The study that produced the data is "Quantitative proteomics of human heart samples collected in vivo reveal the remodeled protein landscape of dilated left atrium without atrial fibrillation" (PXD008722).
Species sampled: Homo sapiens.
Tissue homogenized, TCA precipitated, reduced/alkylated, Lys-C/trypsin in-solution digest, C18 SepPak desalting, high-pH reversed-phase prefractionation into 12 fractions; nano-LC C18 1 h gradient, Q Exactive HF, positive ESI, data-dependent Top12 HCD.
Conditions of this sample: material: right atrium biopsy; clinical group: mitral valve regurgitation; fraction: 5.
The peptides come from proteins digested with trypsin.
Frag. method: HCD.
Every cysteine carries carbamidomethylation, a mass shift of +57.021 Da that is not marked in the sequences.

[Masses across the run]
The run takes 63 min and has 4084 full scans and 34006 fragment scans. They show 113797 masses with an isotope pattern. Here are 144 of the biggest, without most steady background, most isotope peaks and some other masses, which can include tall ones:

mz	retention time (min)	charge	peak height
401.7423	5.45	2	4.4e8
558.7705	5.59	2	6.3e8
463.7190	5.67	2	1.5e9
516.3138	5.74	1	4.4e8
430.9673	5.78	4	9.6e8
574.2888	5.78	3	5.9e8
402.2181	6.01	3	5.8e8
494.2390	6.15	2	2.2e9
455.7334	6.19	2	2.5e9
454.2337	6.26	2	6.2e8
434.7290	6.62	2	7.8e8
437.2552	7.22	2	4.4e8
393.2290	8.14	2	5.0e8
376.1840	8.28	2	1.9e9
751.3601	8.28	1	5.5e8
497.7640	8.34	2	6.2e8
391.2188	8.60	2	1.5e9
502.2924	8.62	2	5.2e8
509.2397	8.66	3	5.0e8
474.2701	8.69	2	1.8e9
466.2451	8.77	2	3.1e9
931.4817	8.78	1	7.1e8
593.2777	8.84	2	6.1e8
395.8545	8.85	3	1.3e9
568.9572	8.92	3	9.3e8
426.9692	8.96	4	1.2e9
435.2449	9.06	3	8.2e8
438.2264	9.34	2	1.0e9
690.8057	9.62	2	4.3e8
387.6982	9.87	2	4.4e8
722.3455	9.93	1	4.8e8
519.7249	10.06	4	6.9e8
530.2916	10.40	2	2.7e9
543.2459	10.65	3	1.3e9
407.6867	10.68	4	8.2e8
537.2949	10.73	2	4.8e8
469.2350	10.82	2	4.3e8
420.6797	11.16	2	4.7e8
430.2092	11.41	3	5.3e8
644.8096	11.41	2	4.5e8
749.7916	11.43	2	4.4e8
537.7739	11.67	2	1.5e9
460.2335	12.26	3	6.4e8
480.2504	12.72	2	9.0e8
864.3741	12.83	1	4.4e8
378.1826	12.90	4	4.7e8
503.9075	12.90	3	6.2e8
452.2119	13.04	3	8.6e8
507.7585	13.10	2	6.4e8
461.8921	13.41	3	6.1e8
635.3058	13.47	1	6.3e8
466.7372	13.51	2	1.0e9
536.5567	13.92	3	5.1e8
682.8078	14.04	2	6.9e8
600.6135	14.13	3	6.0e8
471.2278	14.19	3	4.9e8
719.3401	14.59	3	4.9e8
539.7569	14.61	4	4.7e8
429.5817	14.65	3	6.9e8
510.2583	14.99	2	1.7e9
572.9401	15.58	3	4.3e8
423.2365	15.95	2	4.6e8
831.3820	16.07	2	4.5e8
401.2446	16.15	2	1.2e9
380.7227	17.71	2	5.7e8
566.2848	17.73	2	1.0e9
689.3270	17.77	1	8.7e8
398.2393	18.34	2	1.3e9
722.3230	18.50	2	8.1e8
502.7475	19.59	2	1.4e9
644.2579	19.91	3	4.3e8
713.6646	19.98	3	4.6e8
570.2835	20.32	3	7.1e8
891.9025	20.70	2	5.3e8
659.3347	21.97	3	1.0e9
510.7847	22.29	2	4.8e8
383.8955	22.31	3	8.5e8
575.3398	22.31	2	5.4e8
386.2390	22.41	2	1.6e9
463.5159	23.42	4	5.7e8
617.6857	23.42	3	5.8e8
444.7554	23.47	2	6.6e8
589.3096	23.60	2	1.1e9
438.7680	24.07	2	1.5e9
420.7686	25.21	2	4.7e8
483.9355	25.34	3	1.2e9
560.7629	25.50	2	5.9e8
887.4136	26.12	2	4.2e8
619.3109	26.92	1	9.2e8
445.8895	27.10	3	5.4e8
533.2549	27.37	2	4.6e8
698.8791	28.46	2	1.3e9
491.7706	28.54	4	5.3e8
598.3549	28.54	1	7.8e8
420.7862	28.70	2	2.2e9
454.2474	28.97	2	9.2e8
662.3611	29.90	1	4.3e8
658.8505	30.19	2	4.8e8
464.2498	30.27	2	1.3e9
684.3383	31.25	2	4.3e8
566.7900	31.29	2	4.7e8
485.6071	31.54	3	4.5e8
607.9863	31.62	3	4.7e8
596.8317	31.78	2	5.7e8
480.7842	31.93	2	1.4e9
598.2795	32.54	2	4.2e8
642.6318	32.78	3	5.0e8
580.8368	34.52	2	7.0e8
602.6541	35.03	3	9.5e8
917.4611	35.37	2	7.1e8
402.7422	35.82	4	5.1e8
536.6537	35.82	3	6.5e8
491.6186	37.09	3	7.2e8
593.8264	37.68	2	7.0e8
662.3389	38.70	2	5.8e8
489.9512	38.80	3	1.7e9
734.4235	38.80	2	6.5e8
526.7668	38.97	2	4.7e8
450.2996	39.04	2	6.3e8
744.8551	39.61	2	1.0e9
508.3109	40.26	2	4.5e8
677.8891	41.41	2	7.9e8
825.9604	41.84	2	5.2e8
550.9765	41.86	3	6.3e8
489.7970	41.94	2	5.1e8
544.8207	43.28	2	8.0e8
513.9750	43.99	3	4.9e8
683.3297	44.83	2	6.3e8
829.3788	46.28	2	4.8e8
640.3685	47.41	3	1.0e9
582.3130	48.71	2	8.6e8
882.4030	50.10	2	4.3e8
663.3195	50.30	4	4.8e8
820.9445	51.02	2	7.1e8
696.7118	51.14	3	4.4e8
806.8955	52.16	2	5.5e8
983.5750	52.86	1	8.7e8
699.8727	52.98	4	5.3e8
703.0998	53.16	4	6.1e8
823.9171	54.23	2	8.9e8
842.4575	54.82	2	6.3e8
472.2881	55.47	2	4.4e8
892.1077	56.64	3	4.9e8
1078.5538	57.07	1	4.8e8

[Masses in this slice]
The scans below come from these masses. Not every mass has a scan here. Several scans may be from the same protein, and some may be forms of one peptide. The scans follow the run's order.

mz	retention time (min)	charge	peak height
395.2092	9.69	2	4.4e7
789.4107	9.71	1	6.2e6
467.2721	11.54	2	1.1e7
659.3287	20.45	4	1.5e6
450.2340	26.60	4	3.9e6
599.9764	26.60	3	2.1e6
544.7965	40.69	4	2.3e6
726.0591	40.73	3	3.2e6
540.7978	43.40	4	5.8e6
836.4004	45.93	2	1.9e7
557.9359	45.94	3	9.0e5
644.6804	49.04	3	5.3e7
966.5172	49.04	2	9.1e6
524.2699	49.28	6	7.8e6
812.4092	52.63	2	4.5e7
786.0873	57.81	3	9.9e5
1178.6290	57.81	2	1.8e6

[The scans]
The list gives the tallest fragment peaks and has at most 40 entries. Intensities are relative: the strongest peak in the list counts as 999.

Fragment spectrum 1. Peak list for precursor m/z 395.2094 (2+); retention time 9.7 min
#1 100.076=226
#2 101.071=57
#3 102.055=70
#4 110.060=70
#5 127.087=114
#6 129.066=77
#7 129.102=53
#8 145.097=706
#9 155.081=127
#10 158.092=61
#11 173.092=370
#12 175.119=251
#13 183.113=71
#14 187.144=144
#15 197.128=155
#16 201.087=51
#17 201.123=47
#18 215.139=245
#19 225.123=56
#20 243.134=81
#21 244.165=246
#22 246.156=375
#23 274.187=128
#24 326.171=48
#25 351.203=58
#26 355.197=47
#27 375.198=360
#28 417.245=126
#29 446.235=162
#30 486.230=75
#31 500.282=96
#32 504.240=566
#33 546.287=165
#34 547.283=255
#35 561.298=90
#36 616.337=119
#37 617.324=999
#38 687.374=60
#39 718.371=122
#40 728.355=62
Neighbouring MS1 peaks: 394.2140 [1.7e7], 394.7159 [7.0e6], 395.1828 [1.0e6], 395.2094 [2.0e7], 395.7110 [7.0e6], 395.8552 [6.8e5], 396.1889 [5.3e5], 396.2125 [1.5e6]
Suggested sequence: ATLEEAR (90%)
Fragment ions: 175.119: y1; 246.156: y2; 375.198: y3; 504.240: y4; 617.324: y5; 718.371: y6; 173.092: b2; 158.092: y1-NH3; 486.230: y4-H2O; 155.081: b2-H2O; 145.097: a2; 187.144: int. TL-CO; 197.128: int. TL-H2O; 201.087: int. EA; 215.139: int. TL; 225.123: int. LE-H2O; 243.134: int. LE; 102.055: Imm-E

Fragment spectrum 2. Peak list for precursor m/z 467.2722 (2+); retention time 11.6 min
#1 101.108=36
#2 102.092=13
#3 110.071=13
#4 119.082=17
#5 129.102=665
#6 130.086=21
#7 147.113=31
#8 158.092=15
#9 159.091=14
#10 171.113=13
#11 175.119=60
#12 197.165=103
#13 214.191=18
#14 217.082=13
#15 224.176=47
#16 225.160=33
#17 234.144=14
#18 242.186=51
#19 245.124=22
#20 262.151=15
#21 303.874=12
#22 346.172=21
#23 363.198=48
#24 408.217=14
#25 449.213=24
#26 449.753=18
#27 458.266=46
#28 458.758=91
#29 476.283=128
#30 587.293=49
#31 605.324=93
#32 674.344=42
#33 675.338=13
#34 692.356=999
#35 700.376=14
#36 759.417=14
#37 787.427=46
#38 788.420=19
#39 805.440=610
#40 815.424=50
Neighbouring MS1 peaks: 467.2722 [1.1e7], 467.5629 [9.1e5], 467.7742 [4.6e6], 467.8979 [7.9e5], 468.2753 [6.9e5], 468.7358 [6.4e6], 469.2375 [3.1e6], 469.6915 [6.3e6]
Suggested sequence: KLSELTSR (99%)
Fragment ions: 175.119: y1; 262.151: y2; 363.198: y3; 476.283: y4; 605.324: y5; 692.356: y6; 805.440: y7; 242.186: b2; 759.417: b7; 158.092: y1-NH3; 245.124: y2-NH3; 346.172: y3-NH3; 674.344: y6-H2O; 787.427: y7-H2O; 788.420: y7-NH3; 224.176: b2-H2O; 225.160: b2-NH3; 101.108: a1; 214.191: a2; 458.758: parent-NH3++; 217.082: int. SE

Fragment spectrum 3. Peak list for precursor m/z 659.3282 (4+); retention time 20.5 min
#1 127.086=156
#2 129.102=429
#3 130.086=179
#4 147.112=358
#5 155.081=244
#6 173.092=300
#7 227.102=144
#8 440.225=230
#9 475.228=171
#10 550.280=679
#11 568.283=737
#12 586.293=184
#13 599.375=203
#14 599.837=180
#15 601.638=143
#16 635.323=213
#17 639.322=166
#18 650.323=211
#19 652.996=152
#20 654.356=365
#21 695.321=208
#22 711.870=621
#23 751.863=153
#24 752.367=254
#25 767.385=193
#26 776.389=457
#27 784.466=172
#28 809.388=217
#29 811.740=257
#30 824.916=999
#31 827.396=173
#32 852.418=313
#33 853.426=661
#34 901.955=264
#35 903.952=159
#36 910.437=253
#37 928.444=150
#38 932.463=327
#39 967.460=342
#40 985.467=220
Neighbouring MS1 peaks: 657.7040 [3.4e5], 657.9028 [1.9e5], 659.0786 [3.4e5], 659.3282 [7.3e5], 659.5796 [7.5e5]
Suggested sequence: EATRQPSGTGPEDTEGGRHAPELLK with an M+1 precursor (90%)
Fragment ions: 147.112: y1; 599.375: y5; 654.356: y12++; 711.870: y13++; 776.389: y14++; 824.916: y15++; 550.280: y15+++; 853.426: y16++; 903.952: y17++; 932.463: y18++; 811.740: y23+++; 586.293: b5; 827.396: b8; 928.444: b9; 985.467: b10; 129.102: y1-H2O; 130.086: y1-NH3; 767.385: y14-H2O++; 440.225: b4-H2O; 568.283: b5-H2O; 752.367: b7-H2O; 809.388: b8-H2O; 910.437: b9-H2O; 967.460: b10-H2O; 173.092: a2; 127.086: int. GP-CO; 155.081: int. GP; 227.102: int. PE

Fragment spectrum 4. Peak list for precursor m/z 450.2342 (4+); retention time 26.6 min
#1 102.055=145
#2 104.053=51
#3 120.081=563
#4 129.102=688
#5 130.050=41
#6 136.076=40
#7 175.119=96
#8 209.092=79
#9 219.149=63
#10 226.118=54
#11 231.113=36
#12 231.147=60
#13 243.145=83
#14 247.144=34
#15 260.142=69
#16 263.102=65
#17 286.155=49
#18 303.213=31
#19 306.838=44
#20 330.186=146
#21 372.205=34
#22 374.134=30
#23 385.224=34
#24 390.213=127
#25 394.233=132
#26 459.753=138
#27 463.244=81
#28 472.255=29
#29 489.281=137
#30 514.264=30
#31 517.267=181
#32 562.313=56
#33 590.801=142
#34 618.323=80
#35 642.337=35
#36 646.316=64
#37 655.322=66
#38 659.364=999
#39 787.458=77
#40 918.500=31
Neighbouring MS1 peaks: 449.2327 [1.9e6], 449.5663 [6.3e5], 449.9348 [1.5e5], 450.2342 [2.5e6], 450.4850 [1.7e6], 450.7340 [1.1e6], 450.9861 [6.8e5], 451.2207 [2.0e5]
Suggested sequence: NKFVEFDMKPVCKR (99%)
Fragment ions: 175.119: y1; 303.213: y2; 463.244: y3; 562.313: y4; 659.364: y5; 330.186: y5++; 787.458: y6; 394.233: y6++; 918.500: y7; 459.753: y7++; 306.838: y7+++; 517.267: y8++; 590.801: y9++; 655.322: y10++; 243.145: b2; 390.213: b3; 489.281: b4; 618.323: b5; 642.337: y5-NH3; 646.316: y10-H2O++; 226.118: b2-NH3; 372.205: b3-H2O; 472.255: b4-NH3; 219.149: int. FV-CO; 247.144: int. FV; 260.142: int. MK; 263.102: int. FD; 102.055: Imm-E; 104.053: Imm-M; 120.081: Imm-F

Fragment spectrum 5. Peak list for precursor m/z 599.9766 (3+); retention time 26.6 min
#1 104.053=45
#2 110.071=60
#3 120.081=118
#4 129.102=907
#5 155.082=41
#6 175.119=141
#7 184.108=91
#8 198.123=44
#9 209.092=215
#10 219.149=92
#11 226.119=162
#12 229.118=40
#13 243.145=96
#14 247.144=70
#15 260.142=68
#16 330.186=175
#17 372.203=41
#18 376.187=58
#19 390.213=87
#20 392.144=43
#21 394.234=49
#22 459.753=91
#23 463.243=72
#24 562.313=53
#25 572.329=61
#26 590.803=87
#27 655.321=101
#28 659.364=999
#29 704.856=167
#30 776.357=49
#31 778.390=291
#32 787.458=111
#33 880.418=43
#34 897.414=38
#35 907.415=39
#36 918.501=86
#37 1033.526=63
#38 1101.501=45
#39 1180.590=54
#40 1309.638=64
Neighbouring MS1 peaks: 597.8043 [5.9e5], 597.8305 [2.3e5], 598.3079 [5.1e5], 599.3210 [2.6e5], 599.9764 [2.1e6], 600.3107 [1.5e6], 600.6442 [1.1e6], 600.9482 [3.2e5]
The same neutral mass as scan 4, in a different charge state and at about the same time. The peaks in common include that scan's y5, y5++, y6, y6++, y7, y7++, y9++ and y10++.
Suggested sequence: NKFVEFDMKPVCKR (99%)
Fragment ions: 175.119: y1; 463.243: y3; 562.313: y4; 659.364: y5; 330.186: y5++; 787.458: y6; 394.234: y6++; 918.501: y7; 459.753: y7++; 1033.526: y8; 1180.590: y9; 590.803: y9++; 1309.638: y10; 655.321: y10++; 704.856: y11++; 778.390: y12++; 243.145: b2; 390.213: b3; 880.418: b7; 226.119: b2-NH3; 372.203: b3-H2O; 219.149: int. FV-CO; 229.118: int. VE; 247.144: int. FV; 260.142: int. MK; 376.187: int. FVE; 392.144: int. EFD; 104.053: Imm-M; 120.081: Imm-F

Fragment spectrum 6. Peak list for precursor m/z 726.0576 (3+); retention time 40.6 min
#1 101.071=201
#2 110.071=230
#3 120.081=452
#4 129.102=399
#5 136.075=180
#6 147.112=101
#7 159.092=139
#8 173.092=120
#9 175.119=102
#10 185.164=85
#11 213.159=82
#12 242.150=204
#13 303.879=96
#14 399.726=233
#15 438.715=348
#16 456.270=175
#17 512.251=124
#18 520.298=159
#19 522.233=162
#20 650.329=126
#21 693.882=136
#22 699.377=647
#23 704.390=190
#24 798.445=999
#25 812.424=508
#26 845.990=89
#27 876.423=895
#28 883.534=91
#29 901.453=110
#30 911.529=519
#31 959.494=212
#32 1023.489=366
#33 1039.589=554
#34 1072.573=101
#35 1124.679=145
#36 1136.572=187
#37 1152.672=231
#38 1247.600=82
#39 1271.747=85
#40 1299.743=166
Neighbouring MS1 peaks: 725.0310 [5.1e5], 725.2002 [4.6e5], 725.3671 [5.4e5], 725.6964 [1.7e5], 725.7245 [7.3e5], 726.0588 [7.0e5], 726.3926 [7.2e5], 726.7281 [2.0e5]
Suggested sequence: ARALGTEVIQLFPEKGNM[Oxidation]GK with an M+1 precursor (90%)
Fragment ions: 147.112: y1; 522.233: y5; 650.329: y6; 876.423: y8; 438.715: y8++; 1023.489: y9; 512.251: y9++; 1136.572: y10; 699.377: b7; 798.445: b8; 399.726: b8++; 911.529: b9; 456.270: b9++; 1039.589: b10; 520.298: b10++; 1152.672: b11; 1299.743: b12; 129.102: y1-H2O; 812.424: y8-CH4SO; 959.494: y9-CH4SO; 1072.573: y10-CH4SO; 1247.600: y11-NH3; 883.534: a9; 1124.679: a11; 1271.747: a12; 704.390: parent-CH4SO+++; 185.164: int. VI-CO; 213.159: int. VI; 242.150: int. IQ; 101.071: Imm-Q; 120.081: Imm-F

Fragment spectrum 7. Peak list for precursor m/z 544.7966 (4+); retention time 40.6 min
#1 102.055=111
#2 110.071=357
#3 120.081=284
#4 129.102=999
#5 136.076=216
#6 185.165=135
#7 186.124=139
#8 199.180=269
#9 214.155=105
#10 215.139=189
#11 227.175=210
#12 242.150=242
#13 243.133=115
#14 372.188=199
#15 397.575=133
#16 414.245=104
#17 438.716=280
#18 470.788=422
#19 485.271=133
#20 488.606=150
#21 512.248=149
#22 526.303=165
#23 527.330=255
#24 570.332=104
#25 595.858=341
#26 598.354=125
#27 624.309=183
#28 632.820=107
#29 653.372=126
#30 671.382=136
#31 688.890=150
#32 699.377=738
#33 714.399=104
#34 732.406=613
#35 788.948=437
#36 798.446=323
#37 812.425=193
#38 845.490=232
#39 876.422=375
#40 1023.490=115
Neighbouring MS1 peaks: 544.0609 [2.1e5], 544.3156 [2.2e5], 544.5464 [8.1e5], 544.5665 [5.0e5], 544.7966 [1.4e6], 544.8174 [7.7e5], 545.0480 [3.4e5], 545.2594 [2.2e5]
Suggested sequence: ARALGTEVIQLFPEKGNM[Oxidation]GK with an M+1 precursor (85%)
Fragment ions: 876.422: y8; 438.716: y8++; 1023.490: y9; 512.248: y9++; 632.820: y11++; 570.332: b6; 699.377: b7; 798.446: b8; 129.102: y1-H2O; 186.124: y2-H2O; 812.425: y8-CH4SO; 624.309: y11-NH3++; 671.382: a7; 242.150: int. ALG; 102.055: Imm-E; 120.081: Imm-F

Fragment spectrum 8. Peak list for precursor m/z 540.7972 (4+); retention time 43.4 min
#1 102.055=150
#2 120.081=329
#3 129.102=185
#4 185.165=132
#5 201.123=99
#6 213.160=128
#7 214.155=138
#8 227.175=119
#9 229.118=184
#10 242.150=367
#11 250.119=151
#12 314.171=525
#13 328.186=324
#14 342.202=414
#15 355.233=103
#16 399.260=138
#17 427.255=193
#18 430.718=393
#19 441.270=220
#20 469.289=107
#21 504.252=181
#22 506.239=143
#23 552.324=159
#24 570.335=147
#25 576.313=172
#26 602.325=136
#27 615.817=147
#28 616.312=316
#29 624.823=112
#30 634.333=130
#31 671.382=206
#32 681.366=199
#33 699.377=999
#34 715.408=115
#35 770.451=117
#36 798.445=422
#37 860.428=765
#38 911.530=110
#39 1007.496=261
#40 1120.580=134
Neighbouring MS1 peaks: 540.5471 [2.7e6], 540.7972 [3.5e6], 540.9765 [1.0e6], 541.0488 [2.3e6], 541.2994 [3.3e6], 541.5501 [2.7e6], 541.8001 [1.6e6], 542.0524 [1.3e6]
Suggested sequence: ARALGTEVIQLFPEKGNMGK with an M+1 precursor (99%)
Fragment ions: 506.239: y5; 634.333: y6; 860.428: y8; 430.718: y8++; 1007.496: y9; 504.252: y9++; 1120.580: y10; 624.823: y11++; 681.366: y12++; 469.289: b5; 570.335: b6; 699.377: b7; 798.445: b8; 911.530: b9; 129.102: y1-H2O; 615.817: y11-H2O++; 616.312: y11-NH3++; 552.324: b6-H2O; 671.382: a7; 770.451: a8; 185.165: int. VI-CO; 201.123: int. EV-CO; 213.160: int. VI; 214.155: int. IQ-CO; 229.118: int. EV; 242.150: int. IQ; 342.202: int. EVI; 355.233: int. IQL; 102.055: Imm-E; 120.081: Imm-F

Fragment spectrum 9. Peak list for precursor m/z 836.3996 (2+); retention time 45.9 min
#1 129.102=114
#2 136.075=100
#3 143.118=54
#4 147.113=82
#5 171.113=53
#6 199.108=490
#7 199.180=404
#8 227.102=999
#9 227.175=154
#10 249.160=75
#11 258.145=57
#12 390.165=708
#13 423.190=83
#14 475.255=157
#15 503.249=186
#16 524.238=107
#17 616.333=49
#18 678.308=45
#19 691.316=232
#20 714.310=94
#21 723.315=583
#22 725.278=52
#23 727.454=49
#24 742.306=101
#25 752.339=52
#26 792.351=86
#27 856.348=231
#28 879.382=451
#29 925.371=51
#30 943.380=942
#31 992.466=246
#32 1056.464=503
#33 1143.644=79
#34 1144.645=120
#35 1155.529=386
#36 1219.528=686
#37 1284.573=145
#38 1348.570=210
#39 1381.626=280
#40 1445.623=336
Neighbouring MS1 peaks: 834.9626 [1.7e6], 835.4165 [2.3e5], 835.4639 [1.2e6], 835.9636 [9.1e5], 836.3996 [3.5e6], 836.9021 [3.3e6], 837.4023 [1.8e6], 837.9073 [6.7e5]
Suggested sequence: ILPEYLSNW[Dioxidation]TM[Oxidation]EK (90%)
Fragment ions: 147.113: y1; 423.190: y3; 524.238: y4; 742.306: y5; 856.348: y6; 943.380: y7; 1056.464: y8; 1219.528: y9; 1348.570: y10; 1445.623: y11; 723.315: y11++; 227.175: b2; 616.333: b5; 129.102: y1-H2O; 258.145: y2-H2O; 678.308: y5-CH4SO; 725.278: y5-NH3; 792.351: y6-CH4SO; 879.382: y7-CH4SO; 925.371: y7-H2O; 992.466: y8-CH4SO; 1155.529: y9-CH4SO; 1284.573: y10-CH4SO; 1381.626: y11-CH4SO; 691.316: y11-CH4SO++; 714.310: y11-H2O++; 199.180: a2; 199.108: int. PE-CO; 227.102: int. PE; 390.165: int. PEY; 503.249: int. LPEY; 136.075: Imm-Y

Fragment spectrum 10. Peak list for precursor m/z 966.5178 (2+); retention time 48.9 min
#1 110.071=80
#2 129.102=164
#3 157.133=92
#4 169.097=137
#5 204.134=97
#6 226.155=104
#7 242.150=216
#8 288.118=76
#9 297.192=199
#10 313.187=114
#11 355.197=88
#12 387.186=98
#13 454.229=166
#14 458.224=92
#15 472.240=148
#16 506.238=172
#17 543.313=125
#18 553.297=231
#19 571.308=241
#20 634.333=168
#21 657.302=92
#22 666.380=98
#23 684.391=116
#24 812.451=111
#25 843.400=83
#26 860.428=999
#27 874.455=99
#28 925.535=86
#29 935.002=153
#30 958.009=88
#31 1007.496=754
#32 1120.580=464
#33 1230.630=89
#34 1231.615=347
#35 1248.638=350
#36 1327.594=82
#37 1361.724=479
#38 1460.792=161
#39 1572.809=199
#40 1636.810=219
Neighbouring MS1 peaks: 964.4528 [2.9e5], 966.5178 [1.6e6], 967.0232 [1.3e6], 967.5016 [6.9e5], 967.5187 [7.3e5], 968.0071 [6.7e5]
Suggested sequence: ALGTEVIQLFPEKGNMGK (99%)
Fragment ions: 204.134: y2; 506.238: y5; 634.333: y6; 860.428: y8; 1007.496: y9; 1120.580: y10; 1248.638: y11; 1361.724: y12; 1460.792: y13; 874.455: y16++; 242.150: b3; 472.240: b5; 571.308: b6; 684.391: b7; 812.451: b8; 925.535: b9; 129.102: y1-H2O; 843.400: y8-NH3; 1230.630: y11-H2O; 1231.615: y11-NH3; 1572.809: y14-NH3; 454.229: b5-H2O; 553.297: b6-H2O; 666.380: b7-H2O; 157.133: a2; 543.313: a6; 958.009: parent-NH3++; 288.118: int. GTE; 355.197: int. PEK; 387.186: int. GTEV; 657.302: int. PEKGNM

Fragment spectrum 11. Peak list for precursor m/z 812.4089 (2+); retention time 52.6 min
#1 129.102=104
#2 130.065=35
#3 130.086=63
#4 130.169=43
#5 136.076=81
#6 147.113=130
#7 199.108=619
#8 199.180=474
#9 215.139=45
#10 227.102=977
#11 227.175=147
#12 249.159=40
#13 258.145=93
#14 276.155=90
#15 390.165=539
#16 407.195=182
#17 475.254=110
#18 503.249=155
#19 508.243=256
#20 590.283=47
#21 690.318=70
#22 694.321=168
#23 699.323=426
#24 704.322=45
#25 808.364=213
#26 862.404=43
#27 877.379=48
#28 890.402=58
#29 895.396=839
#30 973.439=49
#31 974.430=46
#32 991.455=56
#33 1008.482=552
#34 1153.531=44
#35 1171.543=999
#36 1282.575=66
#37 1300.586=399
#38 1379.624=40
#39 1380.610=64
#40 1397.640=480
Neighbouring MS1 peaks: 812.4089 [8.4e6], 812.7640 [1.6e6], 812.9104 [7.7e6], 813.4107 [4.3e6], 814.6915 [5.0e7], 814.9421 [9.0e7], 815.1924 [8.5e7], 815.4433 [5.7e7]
Relative to scan 9, this peptide measures about 47.98 Da lighter. The peaks in common include scan 9's b2 and y1. Shifted by that mass: that scan's y5 to 694.321, y6 to 808.364, y7 to 895.396, y8 to 1008.482, y9 to 1171.543.
Suggested sequence: ILPEYLSNWTMEK (99%)
Fragment ions: 147.113: y1; 276.155: y2; 407.195: y3; 508.243: y4; 694.321: y5; 808.364: y6; 895.396: y7; 1008.482: y8; 1171.543: y9; 1300.586: y10; 1397.640: y11; 699.323: y11++; 227.175: b2; 129.102: y1-H2O; 130.086: y1-NH3; 258.145: y2-H2O; 390.165: y3-NH3; 877.379: y7-H2O; 991.455: y8-NH3; 1153.531: y9-H2O; 1282.575: y10-H2O; 1379.624: y11-H2O; 1380.610: y11-NH3; 690.318: y11-H2O++; 199.180: a2; 199.108: int. PE-CO; 227.102: int. PE; 503.249: int. LPEY; 590.283: int. PEYLS; 704.322: int. PEYLSN; 136.076: Imm-Y

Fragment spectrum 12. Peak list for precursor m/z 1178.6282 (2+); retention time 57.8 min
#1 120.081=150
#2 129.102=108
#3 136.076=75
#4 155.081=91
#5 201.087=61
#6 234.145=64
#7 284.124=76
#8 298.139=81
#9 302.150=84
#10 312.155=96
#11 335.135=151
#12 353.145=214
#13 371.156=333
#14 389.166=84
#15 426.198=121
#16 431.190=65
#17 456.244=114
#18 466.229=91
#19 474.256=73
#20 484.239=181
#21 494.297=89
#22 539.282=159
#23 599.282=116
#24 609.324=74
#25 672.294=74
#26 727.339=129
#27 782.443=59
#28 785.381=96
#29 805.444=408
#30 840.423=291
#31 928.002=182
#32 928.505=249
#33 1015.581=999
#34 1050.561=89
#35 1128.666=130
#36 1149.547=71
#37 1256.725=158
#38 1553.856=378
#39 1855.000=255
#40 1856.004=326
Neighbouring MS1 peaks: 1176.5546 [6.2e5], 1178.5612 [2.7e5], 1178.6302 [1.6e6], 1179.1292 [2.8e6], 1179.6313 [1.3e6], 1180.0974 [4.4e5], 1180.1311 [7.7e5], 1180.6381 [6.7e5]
Suggested sequence: EATSIPGFPAEGAIPLPVDFLSK (99%)
Fragment ions: 234.145: y2; 494.297: y4; 609.324: y5; 805.444: y7; 1015.581: y9; 1128.666: y10; 1256.725: y12; 1553.856: y15; 1855.000: y18; 928.002: y18++; 201.087: b2; 389.166: b4; 129.102: y1-H2O; 284.124: b3-H2O; 371.156: b4-H2O; 484.239: b5-H2O; 785.381: b8-H2O; 155.081: int. PG; 298.139: int. PAE; 302.150: int. PGF; 312.155: int. PVD; 426.198: int. PAEGA; 539.282: int. PAEGAI; 599.282: int. PGFPAE; 120.081: Imm-F; 928.505: y18++ isotope; 1856.004: y18 isotope

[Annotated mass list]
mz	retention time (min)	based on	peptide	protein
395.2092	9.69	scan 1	ATLEEAR	-
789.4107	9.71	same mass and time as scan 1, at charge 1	ATLEEAR	-
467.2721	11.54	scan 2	KLSELTSR	LIMS2
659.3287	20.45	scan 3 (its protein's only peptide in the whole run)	EATRQPSGTGPEDTEGGRHAPELLK with an M+1 precursor	MAPT (rests on one peptide)
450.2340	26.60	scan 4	NKFVEFDMKPVCKR	LIMS2
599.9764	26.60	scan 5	NKFVEFDMKPVCKR	LIMS2
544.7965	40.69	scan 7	ARALGTEVIQLFPEKGNM[Oxidation]GK with an M+1 precursor	AIFM1
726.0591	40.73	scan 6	ARALGTEVIQLFPEKGNM[Oxidation]GK with an M+1 precursor	AIFM1
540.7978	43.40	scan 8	ARALGTEVIQLFPEKGNMGK with an M+1 precursor	AIFM1
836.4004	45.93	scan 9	ILPEYLSNW[Dioxidation]TM[Oxidation]EK	AIFM1
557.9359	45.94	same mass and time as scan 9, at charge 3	ILPEYLSNW[Dioxidation]TM[Oxidation]EK	AIFM1
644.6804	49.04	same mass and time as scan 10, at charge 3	ALGTEVIQLFPEKGNMGK	AIFM1
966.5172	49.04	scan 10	ALGTEVIQLFPEKGNMGK	AIFM1
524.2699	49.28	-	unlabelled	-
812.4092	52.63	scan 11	ILPEYLSNWTMEK	AIFM1
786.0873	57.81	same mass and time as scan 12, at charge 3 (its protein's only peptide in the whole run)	EATSIPGFPAEGAIPLPVDFLSK	MAPT (rests on one peptide)
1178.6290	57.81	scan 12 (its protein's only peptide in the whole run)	EATSIPGFPAEGAIPLPVDFLSK	MAPT (rests on one peptide)

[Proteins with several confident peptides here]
- Scans 2, 4 and 5: 2 peptides of LIM and senescent cell antigen-like-containing domain protein 2 (LIMS2, Q7Z4I7). These scans cover residues 294-307 and 322-329 of its 341 residues.
- Scans 3 and 12: 2 peptides of Microtubule-associated protein tau (MAPT, P10636). These scans cover residues 165-189 and 252-274 of its 758 residues.
- Scans 6, 7, 8, 9, 10 and 11: 3 peptides of Apoptosis-inducing factor 1, mitochondrial (AIFM1, O95831). These scans cover residues 323-355 of its 613 residues.